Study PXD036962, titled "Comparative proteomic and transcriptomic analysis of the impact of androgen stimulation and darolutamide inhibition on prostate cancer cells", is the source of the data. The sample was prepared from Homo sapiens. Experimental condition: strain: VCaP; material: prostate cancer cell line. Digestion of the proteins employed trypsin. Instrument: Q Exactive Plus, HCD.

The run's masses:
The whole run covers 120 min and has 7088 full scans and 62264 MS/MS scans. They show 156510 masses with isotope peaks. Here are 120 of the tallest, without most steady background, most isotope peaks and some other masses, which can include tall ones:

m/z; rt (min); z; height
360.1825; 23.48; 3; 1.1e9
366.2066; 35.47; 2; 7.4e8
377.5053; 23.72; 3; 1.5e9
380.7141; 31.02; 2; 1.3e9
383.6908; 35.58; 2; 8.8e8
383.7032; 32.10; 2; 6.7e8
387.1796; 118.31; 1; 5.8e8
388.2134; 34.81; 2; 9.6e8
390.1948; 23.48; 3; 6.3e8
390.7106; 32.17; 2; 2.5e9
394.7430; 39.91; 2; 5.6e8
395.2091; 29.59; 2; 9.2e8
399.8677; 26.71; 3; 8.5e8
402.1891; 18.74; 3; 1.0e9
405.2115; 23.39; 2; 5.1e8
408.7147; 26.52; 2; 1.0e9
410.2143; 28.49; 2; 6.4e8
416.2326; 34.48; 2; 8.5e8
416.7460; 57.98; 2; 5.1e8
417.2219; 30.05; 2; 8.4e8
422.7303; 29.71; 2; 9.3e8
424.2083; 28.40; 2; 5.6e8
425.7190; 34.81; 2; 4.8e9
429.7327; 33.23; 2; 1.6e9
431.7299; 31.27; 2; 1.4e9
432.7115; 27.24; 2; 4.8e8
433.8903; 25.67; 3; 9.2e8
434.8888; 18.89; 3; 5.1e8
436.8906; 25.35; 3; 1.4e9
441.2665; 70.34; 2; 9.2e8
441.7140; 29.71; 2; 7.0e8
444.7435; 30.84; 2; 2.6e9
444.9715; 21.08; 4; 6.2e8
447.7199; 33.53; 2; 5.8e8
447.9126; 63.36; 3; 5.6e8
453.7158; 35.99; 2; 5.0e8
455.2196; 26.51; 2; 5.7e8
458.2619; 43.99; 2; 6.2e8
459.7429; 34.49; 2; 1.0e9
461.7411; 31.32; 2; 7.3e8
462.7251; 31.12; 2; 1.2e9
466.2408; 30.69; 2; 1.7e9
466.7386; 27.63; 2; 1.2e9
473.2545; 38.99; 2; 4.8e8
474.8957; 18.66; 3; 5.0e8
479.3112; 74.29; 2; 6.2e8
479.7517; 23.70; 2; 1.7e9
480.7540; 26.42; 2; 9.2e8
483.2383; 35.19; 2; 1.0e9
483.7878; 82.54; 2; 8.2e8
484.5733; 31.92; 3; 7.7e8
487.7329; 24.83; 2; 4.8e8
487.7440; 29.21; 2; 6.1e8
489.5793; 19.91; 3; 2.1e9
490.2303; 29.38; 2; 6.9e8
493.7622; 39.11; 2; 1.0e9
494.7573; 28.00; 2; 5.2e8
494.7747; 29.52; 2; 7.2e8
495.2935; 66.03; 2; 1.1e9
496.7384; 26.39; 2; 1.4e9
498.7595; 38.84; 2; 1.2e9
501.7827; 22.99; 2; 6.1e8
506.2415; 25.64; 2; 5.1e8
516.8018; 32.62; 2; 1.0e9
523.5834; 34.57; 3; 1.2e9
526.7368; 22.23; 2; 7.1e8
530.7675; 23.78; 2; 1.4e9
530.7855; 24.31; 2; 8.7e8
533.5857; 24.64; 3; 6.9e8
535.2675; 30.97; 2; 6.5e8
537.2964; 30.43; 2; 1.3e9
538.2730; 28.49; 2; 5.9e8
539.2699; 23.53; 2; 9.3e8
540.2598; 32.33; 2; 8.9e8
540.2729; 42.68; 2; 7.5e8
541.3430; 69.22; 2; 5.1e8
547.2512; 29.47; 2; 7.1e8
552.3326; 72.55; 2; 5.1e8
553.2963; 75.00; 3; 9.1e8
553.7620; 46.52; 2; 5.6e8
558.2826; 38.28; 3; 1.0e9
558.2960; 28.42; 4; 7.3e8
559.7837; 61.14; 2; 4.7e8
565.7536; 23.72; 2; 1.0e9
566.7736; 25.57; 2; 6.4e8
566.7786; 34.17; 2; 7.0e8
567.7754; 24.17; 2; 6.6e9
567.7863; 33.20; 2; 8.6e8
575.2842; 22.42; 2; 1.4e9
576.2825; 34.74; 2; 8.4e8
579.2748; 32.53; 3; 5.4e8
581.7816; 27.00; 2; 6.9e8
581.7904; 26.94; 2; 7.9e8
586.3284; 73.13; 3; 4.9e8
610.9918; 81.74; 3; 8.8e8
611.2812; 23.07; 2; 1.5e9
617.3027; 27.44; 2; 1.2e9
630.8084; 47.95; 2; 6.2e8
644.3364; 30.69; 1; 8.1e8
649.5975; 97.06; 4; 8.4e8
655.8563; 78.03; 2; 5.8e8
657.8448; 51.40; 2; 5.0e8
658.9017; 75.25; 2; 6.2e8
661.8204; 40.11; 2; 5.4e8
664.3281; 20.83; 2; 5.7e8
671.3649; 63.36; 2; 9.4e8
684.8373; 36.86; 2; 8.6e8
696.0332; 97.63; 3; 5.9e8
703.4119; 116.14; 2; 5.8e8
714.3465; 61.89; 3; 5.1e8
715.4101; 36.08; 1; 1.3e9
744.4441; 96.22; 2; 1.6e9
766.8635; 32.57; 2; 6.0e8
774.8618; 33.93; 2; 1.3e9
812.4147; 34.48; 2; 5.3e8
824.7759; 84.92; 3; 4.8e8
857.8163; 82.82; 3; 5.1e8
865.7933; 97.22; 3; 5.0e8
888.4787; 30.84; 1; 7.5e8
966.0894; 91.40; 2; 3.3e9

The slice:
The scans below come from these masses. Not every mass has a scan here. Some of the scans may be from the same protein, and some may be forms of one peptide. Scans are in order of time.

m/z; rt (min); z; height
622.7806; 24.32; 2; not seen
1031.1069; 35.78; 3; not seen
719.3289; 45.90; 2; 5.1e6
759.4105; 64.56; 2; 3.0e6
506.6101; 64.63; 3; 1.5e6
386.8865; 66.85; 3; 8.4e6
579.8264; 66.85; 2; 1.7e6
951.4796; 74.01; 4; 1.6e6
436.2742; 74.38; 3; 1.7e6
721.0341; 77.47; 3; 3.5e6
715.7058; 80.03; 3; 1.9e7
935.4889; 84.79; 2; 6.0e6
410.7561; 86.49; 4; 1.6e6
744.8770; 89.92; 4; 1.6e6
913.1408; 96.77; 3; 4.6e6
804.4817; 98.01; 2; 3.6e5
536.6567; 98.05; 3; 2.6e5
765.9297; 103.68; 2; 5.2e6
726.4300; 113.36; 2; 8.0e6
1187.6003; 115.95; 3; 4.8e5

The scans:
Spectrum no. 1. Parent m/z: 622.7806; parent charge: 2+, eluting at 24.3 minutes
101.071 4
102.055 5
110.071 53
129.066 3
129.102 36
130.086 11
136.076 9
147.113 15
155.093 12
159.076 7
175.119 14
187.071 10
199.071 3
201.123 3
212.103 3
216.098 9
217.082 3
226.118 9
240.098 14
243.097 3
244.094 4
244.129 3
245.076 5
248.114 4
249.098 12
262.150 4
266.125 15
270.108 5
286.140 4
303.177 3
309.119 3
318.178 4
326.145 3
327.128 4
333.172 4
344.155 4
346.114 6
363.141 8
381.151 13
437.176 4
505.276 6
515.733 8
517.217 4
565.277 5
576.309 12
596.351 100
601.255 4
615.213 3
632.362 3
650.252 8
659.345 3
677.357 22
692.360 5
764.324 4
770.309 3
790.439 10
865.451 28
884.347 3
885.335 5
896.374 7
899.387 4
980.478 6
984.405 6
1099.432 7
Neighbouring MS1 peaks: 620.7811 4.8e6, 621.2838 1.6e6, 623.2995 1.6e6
Interpreted peaks: 147.113 = y1 | 318.178 = y3 | 515.733 = y8 2+ | 601.255 = b5 | 764.324 = b6 | 984.405 = b8 | 129.102 = y1-H2O | 130.086 = y1-NH3 | 244.129 = y2-NH3 | 136.076 = immonium Y
Top candidate: VDDRDYYGNK (0.90)
Protein: DNA-directed RNA polymerase III subunit RPC2 (POLR3B, Q9NW08)

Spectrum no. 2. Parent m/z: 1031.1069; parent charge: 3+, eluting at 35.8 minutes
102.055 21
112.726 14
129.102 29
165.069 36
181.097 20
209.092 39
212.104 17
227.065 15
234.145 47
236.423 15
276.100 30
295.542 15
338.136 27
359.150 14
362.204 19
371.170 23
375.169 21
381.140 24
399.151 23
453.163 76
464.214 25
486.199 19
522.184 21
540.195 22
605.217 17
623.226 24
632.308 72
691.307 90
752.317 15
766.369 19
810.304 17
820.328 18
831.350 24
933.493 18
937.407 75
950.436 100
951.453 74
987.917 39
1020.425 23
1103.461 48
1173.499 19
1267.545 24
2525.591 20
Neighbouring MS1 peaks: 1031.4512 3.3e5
Interpreted peaks: 234.145 = y2 | 691.307 = y6 | 1103.461 = y10 | 987.917 = y18 2+ | 1173.499 = y21 2+ | 1267.545 = y23 2+ | 937.407 = b17 2+ | 129.102 = y1-H2O | 209.092 = b2-H2O | 338.136 = b3-H2O | 453.163 = b4-H2O | 540.195 = b5-H2O | 102.055 = a1 | 399.151 = internal-DGPE
Top candidate: EPEDSTSN(deam)QQTPDSIDKDGPEEPC(cam)AESK (0.55); alternatively EPEDSTSNQQTPDSIDKDGPEEPC(cam)AESK isolated at M+1 (0.15); alternatively EPEDSTSNQQ(deam)TPDSIDKDGPEEPC(cam)AESK (0.10); alternatively EPEDSTSNQ(deam)QTPDSIDKDGPEEPC(cam)AESK (0.10)
Protein: Neurabin-1 (PPP1R9A, Q9ULJ8)

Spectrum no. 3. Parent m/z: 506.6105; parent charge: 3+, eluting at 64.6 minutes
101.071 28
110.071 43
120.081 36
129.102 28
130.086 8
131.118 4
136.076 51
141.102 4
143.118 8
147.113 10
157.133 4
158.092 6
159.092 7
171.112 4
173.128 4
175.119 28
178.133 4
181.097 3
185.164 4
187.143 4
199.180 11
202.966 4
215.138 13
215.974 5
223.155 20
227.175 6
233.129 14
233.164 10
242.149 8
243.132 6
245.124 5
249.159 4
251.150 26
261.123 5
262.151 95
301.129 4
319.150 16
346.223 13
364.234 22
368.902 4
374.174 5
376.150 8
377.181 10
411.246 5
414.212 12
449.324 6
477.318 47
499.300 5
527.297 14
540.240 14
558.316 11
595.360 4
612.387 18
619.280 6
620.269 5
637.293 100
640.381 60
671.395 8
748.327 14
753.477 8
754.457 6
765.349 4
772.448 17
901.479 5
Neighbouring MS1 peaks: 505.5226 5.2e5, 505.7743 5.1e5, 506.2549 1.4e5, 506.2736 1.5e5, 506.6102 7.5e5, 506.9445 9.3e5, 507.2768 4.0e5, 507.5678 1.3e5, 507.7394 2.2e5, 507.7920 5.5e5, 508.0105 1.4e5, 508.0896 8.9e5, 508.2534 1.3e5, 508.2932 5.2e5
Interpreted peaks: 175.119 = y1 | 262.151 = y2 | 377.181 = y3 | 540.240 = y4 | 637.293 = y5 | 319.150 = y5 2+ | 765.349 = y6 | 251.150 = b2 | 364.234 = b3 | 477.318 = b4 | 640.381 = b5 | 158.092 = y1-NH3 | 245.124 = y2-NH3 | 619.280 = y5-H2O | 620.269 = y5-NH3 | 748.327 = y6-NH3 | 374.174 = y6-H2O 2+ | 346.223 = b3-H2O | 223.155 = a2 | 449.324 = a4 | 612.387 = a5 | 199.180 = internal-IL-CO | 227.175 = internal-IL | 233.129 = internal-PY-CO | 242.149 = internal-LQ | 261.123 = internal-PY | 376.150 = internal-PYD | 101.071 = immonium Q | 110.071 = immonium H | 136.076 = immonium Y
Top candidate: HILLYLQPYDSR (0.99)
Protein: Protein DOP1B (DOP1B, Q9Y3R5)

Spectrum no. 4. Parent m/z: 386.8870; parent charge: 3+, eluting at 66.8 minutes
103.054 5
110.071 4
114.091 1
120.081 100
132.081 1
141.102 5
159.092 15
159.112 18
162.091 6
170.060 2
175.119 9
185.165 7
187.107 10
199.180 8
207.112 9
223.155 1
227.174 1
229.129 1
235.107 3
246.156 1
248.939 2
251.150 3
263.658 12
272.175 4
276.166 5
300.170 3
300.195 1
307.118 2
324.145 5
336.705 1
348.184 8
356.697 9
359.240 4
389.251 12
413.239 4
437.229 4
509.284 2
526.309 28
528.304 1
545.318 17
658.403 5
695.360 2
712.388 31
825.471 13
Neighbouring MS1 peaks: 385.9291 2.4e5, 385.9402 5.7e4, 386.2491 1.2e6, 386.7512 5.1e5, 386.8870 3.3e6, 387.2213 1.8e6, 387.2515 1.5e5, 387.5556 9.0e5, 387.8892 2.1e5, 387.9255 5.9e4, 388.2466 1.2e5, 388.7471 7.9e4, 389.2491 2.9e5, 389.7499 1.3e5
Interpreted peaks: 175.119 = y1 | 276.166 = y2 | 389.251 = y3 | 526.309 = y4 | 263.658 = y4 2+ | 712.388 = y5 | 356.697 = y5 2+ | 825.471 = y6 | 413.239 = y6 2+ | 235.107 = b2 | 509.284 = y4-NH3 | 695.360 = y5-NH3 | 348.184 = y5-NH3 2+ | 207.112 = a2 | 159.112 = internal-SV-CO | 187.107 = internal-SV | 223.155 = internal-HL-CO | 251.150 = internal-HL | 272.175 = internal-IW-CO | 300.170 = internal-IW | 324.145 = internal-WH | 437.229 = internal-IWH | 110.071 = immonium H | 120.081 = immonium F | 159.092 = immonium W
Top candidate: FSVIWHLTR (0.99)
Protein: Protein DOP1B (DOP1B, Q9Y3R5)

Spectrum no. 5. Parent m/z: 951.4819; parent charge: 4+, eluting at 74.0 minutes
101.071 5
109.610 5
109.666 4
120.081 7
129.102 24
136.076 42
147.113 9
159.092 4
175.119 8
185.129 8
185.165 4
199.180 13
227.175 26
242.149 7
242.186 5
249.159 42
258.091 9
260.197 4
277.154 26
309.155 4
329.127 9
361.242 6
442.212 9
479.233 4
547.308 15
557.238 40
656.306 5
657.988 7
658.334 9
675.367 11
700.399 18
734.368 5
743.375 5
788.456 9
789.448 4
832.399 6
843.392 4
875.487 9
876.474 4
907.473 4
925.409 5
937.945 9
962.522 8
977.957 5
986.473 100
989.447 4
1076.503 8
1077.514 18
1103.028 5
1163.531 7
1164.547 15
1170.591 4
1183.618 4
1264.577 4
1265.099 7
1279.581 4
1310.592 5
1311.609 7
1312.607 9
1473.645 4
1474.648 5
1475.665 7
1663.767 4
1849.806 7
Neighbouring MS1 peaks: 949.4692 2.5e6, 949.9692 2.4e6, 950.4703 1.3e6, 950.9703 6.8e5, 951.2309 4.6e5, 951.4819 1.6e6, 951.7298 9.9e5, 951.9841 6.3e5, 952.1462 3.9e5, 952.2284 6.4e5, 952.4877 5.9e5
Interpreted peaks: 147.113 = y1 | 260.197 = y2 | 361.242 = y3 | 547.308 = y5 | 675.367 = y6 | 788.456 = y7 | 875.487 = y8 | 962.522 = y9 | 1279.581 = y12 | 1849.806 = y17 | 925.409 = y17 2+ | 989.447 = y18 2+ | 277.154 = b2 | 479.233 = b4 | 1183.618 = b10 | 743.375 = b13 2+ | 129.102 = y1-H2O | 242.186 = y2-H2O | 658.334 = y6-NH3 | 734.368 = b13-H2O 2+ | 249.159 = a2 | 101.071 = immonium Q | 136.076 = immonium Y
Top candidate: YLMAVQNHLLSNTILIKPDENDDSDSSLQGETLK isolated at M+1 (0.90)
Protein: Probable E3 ubiquitin-protein ligase HECTD4 (HECTD4, Q9Y4D8)

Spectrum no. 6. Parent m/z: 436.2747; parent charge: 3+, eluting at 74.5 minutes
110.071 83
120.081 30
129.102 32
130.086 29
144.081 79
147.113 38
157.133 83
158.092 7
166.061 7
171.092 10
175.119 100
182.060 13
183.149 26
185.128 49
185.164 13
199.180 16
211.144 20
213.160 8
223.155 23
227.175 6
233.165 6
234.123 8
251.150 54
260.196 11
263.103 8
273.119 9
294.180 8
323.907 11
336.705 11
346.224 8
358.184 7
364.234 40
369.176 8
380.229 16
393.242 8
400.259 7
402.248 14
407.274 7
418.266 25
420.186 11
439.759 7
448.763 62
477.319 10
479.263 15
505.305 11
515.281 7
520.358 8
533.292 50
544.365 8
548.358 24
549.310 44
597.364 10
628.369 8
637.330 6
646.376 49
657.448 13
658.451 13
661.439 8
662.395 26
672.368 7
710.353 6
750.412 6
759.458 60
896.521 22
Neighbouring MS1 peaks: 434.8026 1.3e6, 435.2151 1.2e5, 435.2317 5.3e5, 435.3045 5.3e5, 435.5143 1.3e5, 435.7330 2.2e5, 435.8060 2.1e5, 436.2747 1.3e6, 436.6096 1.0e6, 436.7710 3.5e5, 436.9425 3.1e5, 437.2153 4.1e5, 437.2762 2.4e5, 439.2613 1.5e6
Interpreted peaks: none made
Top candidate: none found

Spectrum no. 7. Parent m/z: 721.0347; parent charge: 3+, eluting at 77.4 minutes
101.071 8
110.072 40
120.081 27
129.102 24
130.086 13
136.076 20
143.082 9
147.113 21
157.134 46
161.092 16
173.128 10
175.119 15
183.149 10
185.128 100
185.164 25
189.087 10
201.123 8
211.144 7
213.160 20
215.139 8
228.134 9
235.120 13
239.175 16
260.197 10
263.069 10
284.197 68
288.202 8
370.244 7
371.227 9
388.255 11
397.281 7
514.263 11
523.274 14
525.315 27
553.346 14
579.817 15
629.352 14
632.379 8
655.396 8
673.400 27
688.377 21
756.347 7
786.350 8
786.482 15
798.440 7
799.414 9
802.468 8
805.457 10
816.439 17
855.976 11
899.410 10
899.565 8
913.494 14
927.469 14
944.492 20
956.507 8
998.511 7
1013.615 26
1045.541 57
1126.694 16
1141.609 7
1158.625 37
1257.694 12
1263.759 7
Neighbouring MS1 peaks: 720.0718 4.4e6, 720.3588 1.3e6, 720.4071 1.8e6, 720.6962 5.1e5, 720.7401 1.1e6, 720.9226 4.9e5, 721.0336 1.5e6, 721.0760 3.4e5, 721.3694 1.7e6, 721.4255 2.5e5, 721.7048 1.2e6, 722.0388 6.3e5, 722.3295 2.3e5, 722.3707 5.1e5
Interpreted peaks: 175.119 = y1 | 673.400 = y6 | 786.482 = y7 | 899.565 = y8 | 1013.615 = y9 | 1126.694 = y10 | 1263.759 = y11 | 632.379 = y11 2+ | 805.457 = y15 2+ | 855.976 = y16 2+ | 913.494 = y17 2+ | 189.087 = b2 | 655.396 = y6-H2O | 161.092 = a2 | 110.072 = immonium H
Top candidate: TSM(ox)DTSSTAHLNLISNLLAR (0.99)
Protein: Protein DOP1B (DOP1B, Q9Y3R5)

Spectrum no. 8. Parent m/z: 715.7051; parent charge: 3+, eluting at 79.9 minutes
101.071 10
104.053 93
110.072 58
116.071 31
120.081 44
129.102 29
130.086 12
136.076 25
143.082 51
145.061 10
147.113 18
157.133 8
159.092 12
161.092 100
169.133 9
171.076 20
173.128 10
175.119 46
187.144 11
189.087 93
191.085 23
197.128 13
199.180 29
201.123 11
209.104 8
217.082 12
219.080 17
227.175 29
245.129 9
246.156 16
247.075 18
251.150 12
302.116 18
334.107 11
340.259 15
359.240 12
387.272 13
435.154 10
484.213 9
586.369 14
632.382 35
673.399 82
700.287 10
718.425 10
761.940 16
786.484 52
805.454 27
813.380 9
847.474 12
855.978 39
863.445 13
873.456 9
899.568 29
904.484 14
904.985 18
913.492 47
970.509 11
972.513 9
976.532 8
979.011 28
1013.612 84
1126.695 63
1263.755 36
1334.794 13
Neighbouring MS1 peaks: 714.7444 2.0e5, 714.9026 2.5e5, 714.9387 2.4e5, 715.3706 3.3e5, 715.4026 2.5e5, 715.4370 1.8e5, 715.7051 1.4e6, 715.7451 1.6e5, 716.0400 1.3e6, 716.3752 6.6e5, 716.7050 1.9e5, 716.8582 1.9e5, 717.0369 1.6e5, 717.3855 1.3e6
Compared with scan 7, this peptide measures about 15.99 Da lighter. Recurring here: that scan's y8, y9, y10, y11, y11 2+, y15 2+, y16 2+ and y17 2+.
Interpreted peaks: 175.119 = y1 | 246.156 = y2 | 359.240 = y3 | 586.369 = y5 | 673.399 = y6 | 786.484 = y7 | 899.568 = y8 | 1013.612 = y9 | 1126.695 = y10 | 1263.755 = y11 | 632.382 = y11 2+ | 1334.794 = y12 | 718.425 = y13 2+ | 761.940 = y14 2+ | 805.454 = y15 2+ | 855.978 = y16 2+ | 913.492 = y17 2+ | 979.011 = y18 2+ | 189.087 = b2 | 435.154 = b4 | 847.474 = y16-NH3 2+ | 904.484 = y17-H2O 2+ | 904.985 = y17-NH3 2+ | 970.509 = y18-NH3 2+ | 171.076 = b2-H2O | 302.116 = b3-H2O | 161.092 = a2 | 173.128 = internal-IS-CO | 191.085 = internal-SM-CO | 199.180 = internal-LI-CO | 201.123 = internal-IS | 209.104 = internal-AH | 217.082 = internal-DT | 219.080 = internal-SM | 227.175 = internal-LI | 247.075 = internal-MD | 251.150 = internal-HL | 334.107 = internal-SMD | 104.053 = immonium M | 110.072 = immonium H
Top candidate: TSMDTSSTAHLNLISNLLAR (0.99)
Protein: Protein DOP1B (DOP1B, Q9Y3R5)

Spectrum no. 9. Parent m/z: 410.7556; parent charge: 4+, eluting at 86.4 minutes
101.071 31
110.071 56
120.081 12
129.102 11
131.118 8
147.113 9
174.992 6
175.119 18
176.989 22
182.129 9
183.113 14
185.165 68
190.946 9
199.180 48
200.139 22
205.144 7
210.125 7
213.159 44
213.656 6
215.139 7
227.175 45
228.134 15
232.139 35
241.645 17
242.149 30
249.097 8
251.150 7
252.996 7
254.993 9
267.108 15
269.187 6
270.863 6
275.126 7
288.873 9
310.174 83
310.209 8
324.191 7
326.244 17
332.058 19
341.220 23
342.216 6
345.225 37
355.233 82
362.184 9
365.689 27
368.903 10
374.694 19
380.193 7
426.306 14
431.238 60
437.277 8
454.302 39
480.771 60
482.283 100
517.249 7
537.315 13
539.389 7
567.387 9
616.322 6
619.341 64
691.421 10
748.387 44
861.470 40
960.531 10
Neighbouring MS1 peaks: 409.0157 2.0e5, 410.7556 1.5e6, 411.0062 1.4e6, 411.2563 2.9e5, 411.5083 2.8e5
Interpreted peaks: 175.119 = y1 | 232.139 = y2 | 345.225 = y3 | 482.283 = y4 | 241.645 = y4 2+ | 619.341 = y5 | 310.174 = y5 2+ | 748.387 = y6 | 374.694 = y6 2+ | 861.470 = y7 | 431.238 = y7 2+ | 960.531 = y8 | 480.771 = y8 2+ | 537.315 = y9 2+ | 227.175 = b2 | 355.233 = b3 | 454.302 = b4 | 567.387 = b5 | 365.689 = y6-H2O 2+ | 437.277 = b4-NH3 | 199.180 = a2 | 426.306 = a4 | 539.389 = a5 | 185.165 = internal-VL-CO | 200.139 = internal-QV-CO | 213.159 = internal-VL | 228.134 = internal-QV | 242.149 = internal-LQ | 249.097 = internal-EH-H2O | 251.150 = internal-HL | 267.108 = internal-EH | 275.126 = internal-HH | 326.244 = internal-VLI | 341.220 = internal-LQV | 362.184 = internal-LEH-H2O | 380.193 = internal-LEH | 517.249 = internal-LEHH | 101.071 = immonium Q | 110.071 = immonium H
Top candidate: LLQVLIVLEHHLGR (0.99)
Protein: Protein DOP1B (DOP1B, Q9Y3R5)

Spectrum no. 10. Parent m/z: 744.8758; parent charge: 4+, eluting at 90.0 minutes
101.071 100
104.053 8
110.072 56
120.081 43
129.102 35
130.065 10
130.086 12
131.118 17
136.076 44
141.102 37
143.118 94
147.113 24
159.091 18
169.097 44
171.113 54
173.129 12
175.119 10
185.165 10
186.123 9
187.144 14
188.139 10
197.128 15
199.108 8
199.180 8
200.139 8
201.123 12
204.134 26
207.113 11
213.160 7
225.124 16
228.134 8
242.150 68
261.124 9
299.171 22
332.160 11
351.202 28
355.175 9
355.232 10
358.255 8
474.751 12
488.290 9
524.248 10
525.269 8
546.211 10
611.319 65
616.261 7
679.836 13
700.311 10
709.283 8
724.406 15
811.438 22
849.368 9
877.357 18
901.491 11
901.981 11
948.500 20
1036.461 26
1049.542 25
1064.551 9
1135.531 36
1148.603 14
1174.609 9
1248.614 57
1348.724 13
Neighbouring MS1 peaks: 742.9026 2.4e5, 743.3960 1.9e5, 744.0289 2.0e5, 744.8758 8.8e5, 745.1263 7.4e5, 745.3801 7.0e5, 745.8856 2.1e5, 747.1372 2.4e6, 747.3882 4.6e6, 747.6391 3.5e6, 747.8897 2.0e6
Interpreted peaks: 147.113 = y1 | 204.134 = y2 | 351.202 = y3 | 611.319 = y5 | 724.406 = y6 | 811.438 = y7 | 948.500 = y8 | 474.751 = y8 2+ | 1049.542 = y9 | 525.269 = y9 2+ | 1148.603 = y10 | 1348.724 = y12 | 901.491 = y16 2+ | 171.113 = b2 | 299.171 = b3 | 129.102 = y1-H2O | 130.086 = y1-NH3 | 186.123 = y2-H2O | 143.118 = a2 | 141.102 = internal-PA-CO | 169.097 = internal-PA | 173.129 = internal-SL-CO | 185.165 = internal-LV-CO | 201.123 = internal-SL | 213.160 = internal-LV | 242.150 = internal-LQ | 261.124 = internal-PY | 332.160 = internal-PAY | 355.175 = internal-PAW | 101.071 = immonium Q | 104.053 = immonium M | 110.072 = immonium H | 120.081 = immonium F | 136.076 = immonium Y | 159.091 = immonium W
Top candidate: GLQPAYGYGMHPAWVSLVTHSLPYFGK (0.99)
Protein: Protein DOP1B (DOP1B, Q9Y3R5)

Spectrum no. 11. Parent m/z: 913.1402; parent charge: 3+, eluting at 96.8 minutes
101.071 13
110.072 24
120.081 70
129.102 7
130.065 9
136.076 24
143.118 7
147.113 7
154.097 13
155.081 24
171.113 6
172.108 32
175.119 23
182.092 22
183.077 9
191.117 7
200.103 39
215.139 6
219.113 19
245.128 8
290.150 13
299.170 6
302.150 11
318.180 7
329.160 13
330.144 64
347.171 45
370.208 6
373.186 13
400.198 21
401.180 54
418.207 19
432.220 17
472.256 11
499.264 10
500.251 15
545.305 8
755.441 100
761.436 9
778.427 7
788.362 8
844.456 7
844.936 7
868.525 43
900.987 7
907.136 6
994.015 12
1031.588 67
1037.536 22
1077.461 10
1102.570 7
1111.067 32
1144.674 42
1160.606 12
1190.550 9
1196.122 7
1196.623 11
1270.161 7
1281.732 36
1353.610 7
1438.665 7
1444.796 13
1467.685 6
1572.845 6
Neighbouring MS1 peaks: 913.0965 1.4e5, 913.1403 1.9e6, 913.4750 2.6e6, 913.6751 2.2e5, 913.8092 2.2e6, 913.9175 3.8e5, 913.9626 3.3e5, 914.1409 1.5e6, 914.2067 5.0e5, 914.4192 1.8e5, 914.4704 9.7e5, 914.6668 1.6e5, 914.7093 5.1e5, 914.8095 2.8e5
Interpreted peaks: 175.119 = y1 | 432.220 = y3 | 545.305 = y4 | 755.441 = y6 | 868.525 = y7 | 1031.588 = y8 | 1144.674 = y9 | 1281.732 = y10 | 1444.796 = y11 | 1572.845 = y12 | 900.987 = y14 2+ | 994.015 = y16 2+ | 1037.536 = y17 2+ | 1111.067 = y18 2+ | 1160.606 = y19 2+ | 1196.122 = y20 2+ | 200.103 = b2 | 347.171 = b3 | 418.207 = b4 | 182.092 = b2-H2O | 183.077 = b2-NH3 | 329.160 = b3-H2O | 330.144 = b3-NH3 | 400.198 = b4-H2O | 401.180 = b4-NH3 | 499.264 = b5-H2O | 500.251 = b5-NH3 | 1438.665 = b13-H2O | 788.362 = b14-H2O 2+ | 101.071 = a1 | 172.108 = a2 | 907.136 = parent-H2O 3+ | 143.118 = internal-AV-CO | 171.113 = internal-AV | 191.117 = internal-AF-CO | 219.113 = internal-AF | 290.150 = internal-AFA | 318.180 = internal-FAV | 110.072 = immonium H | 120.081 = immonium F | 136.076 = immonium Y | 1196.623 = y20 2+ iso1
Top candidate: QAFAVFSGELDQYHLYLPLIQER (0.99)
Protein: Protein DOP1B (DOP1B, Q9Y3R5)

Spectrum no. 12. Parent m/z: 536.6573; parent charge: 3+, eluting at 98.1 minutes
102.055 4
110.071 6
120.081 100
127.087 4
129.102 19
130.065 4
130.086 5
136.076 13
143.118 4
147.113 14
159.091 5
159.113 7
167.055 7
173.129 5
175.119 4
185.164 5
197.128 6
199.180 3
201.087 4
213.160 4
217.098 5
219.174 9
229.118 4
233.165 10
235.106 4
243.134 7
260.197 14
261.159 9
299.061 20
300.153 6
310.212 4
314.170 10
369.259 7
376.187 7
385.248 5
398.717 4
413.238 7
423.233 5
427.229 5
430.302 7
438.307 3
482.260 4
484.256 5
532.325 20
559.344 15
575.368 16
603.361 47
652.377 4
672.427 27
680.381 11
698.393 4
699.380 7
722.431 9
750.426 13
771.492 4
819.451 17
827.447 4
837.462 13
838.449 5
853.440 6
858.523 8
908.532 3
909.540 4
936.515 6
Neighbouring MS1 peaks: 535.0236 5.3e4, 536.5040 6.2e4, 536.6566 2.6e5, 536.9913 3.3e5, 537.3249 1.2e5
Interpreted peaks: 147.113 = y1 | 260.197 = y2 | 430.302 = y4 | 559.344 = y5 | 672.427 = y6 | 771.492 = y7 | 858.523 = y8 | 369.259 = b3 | 532.325 = b4 | 603.361 = b5 | 750.426 = b6 | 837.462 = b7 | 129.102 = y1-H2O | 130.086 = y1-NH3 | 120.081 = b2-NH3 2+ | 819.451 = b7-H2O | 722.431 = b13-H2O 2+ | 575.368 = a5 | 185.164 = internal-VL-CO | 201.087 = internal-EA | 213.160 = internal-VL | 235.106 = internal-YA | 243.134 = internal-LE | 300.153 = internal-EAV | 314.170 = internal-LEA | 413.238 = internal-VLEA | 102.055 = immonium E | 136.076 = immonium Y
Top candidate: RVLYAFSVLEAVLK (0.99)
Protein: Protein DOP1B (DOP1B, Q9Y3R5)

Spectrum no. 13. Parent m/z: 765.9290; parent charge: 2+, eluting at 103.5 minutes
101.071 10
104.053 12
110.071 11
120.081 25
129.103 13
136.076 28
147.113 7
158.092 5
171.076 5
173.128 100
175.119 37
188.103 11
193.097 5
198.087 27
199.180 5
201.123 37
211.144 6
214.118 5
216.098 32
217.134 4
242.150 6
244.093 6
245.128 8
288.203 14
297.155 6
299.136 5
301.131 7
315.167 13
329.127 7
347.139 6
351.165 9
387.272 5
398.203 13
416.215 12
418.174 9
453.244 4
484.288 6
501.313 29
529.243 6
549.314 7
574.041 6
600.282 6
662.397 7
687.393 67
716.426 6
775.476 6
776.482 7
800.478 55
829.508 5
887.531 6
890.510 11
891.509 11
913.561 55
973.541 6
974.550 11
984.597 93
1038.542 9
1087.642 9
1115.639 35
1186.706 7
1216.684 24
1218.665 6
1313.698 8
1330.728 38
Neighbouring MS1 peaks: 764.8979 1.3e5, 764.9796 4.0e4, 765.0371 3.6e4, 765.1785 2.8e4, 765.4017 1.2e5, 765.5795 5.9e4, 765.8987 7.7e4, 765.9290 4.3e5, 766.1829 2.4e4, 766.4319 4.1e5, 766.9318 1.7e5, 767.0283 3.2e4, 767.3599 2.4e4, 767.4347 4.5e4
Interpreted peaks: 175.119 = y1 | 288.203 = y2 | 387.272 = y3 | 501.313 = y4 | 687.393 = y5 | 800.478 = y6 | 913.561 = y7 | 984.597 = y8 | 1115.639 = y9 | 1216.684 = y10 | 1330.728 = y11 | 201.123 = b2 | 315.167 = b3 | 416.215 = b4 | 158.092 = y1-NH3 | 484.288 = y4-NH3 | 1313.698 = y11-NH3 | 297.155 = b3-H2O | 398.203 = b4-H2O | 529.243 = b5-H2O | 600.282 = b6-H2O | 173.128 = a2 | 188.103 = internal-NT-CO | 198.087 = internal-NT-H2O | 214.118 = internal-VN | 216.098 = internal-NT | 301.131 = internal-WN | 329.127 = internal-NTM-H2O | 347.139 = internal-NTM | 418.174 = internal-NTMA | 104.053 = immonium M
Top candidate: TVNTMALLWNVLR (0.99)
Protein: Protein DOP1B (DOP1B, Q9Y3R5)

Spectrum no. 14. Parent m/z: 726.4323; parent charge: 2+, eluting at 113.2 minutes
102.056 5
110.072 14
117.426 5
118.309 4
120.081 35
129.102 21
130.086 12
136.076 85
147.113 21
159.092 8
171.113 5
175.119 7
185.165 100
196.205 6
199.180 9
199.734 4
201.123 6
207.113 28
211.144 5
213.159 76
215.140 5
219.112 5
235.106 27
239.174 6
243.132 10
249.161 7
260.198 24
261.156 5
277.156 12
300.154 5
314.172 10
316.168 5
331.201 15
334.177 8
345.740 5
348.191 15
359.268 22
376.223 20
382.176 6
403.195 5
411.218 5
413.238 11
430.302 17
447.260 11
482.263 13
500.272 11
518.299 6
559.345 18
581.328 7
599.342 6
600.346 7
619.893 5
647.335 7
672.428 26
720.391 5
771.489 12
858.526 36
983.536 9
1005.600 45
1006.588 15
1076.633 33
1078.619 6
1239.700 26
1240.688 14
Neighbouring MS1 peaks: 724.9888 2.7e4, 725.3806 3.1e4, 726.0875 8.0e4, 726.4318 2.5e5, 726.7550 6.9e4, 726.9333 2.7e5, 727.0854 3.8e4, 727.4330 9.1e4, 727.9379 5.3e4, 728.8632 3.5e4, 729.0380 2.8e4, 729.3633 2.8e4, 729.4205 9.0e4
Compared with scan 12, this peptide measures about 156.10 Da lighter. The peaks in common include that scan's y1, y2, y4, y5, y6, y7 and y8. Moved by the same mass: that scan's b3 to 213.159 (b2 here), b4 to 376.223 (b3 here), b5 to 447.260 (b4 here).
Interpreted peaks: 147.113 = y1 | 260.198 = y2 | 359.268 = y3 | 430.302 = y4 | 559.345 = y5 | 672.428 = y6 | 771.489 = y7 | 858.526 = y8 | 1005.600 = y9 | 1076.633 = y10 | 1239.700 = y11 | 213.159 = b2 | 376.223 = b3 | 447.260 = b4 | 129.102 = y1-H2O | 130.086 = y1-NH3 | 185.165 = a2 | 171.113 = internal-AV | 207.113 = internal-YA-CO | 215.140 = internal-LE-CO | 219.112 = internal-AF | 235.106 = internal-YA | 243.132 = internal-LE | 249.161 = internal-LY-CO | 277.156 = internal-LY | 300.154 = internal-EAV | 314.172 = internal-LEA | 334.177 = internal-FSV | 348.191 = internal-LYA | 382.176 = internal-YAF | 413.238 = internal-VLEA | 102.056 = immonium E | 120.081 = immonium F | 136.076 = immonium Y
Top candidate: VLYAFSVLEAVLK (0.99)
Protein: Protein DOP1B (DOP1B, Q9Y3R5)

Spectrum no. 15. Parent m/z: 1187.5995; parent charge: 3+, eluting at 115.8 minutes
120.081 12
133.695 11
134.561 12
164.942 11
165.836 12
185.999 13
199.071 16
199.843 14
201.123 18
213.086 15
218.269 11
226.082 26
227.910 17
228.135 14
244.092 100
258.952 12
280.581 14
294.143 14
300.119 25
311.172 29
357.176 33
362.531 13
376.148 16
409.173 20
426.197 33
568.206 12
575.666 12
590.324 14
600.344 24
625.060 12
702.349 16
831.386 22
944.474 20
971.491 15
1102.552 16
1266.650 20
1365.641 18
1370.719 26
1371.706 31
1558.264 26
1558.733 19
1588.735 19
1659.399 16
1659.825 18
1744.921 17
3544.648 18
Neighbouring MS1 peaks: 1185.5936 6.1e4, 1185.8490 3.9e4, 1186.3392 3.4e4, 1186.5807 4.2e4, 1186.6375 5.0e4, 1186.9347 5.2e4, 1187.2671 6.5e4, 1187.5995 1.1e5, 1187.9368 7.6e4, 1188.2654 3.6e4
Interpreted peaks: 702.349 = y6 | 831.386 = y7 | 944.474 = y8 | 1588.735 = y13 | 1370.719 = y24 2+ | 1558.264 = y27 2+ | 244.092 = b2 | 357.176 = b3 | 226.082 = b2-H2O | 426.197 = b4-H2O | 300.119 = internal-SPD | 376.148 = internal-PDY | 120.081 = immonium F
Top candidate: ENISPDYPLTLLEGLTTISHFC(cam)LLEQANQNK isolated at M+2 (0.90)
Protein: Protein DOP1B (DOP1B, Q9Y3R5)

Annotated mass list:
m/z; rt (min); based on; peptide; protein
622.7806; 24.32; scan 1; VDDRDYYGNK; POLR3B
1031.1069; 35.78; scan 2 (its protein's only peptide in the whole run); EPEDSTSN(deam)QQTPDSIDKDGPEEPC(cam)AESK (modification uncertain); PPP1R9A (rests on one peptide)
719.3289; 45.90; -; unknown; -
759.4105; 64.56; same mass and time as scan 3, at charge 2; HILLYLQPYDSR; DOP1B
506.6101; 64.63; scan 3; HILLYLQPYDSR; DOP1B
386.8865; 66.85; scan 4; FSVIWHLTR; DOP1B
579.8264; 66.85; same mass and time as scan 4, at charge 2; FSVIWHLTR; DOP1B
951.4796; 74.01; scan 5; YLMAVQNHLLSNTILIKPDENDDSDSSLQGETLK isolated at M+1; HECTD4
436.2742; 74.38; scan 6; unknown; -
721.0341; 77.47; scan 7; TSM(ox)DTSSTAHLNLISNLLAR; DOP1B
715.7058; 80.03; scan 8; TSMDTSSTAHLNLISNLLAR; DOP1B
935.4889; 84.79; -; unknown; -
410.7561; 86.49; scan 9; LLQVLIVLEHHLGR; DOP1B
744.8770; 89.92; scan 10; GLQPAYGYGMHPAWVSLVTHSLPYFGK; DOP1B
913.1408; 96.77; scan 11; QAFAVFSGELDQYHLYLPLIQER; DOP1B
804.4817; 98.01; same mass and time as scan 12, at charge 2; RVLYAFSVLEAVLK; DOP1B
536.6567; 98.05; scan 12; RVLYAFSVLEAVLK; DOP1B
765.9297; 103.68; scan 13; TVNTMALLWNVLR; DOP1B
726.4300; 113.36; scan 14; VLYAFSVLEAVLK; DOP1B
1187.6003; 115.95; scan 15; ENISPDYPLTLLEGLTTISHFC(cam)LLEQANQNK isolated at M+2; DOP1B

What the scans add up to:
- Scans 3, 4, 7, 8, 9, 10, 11, 12, 13, 14 and 15: 10 peptides of Protein DOP1B (DOP1B, Q9Y3R5). These scans cover residues 935-943, 1227-1252, 1265-1284, 1444-1457, 1506-1532, 1572-1602, 1627-1639 and 2033-2055 of its 2298 residues.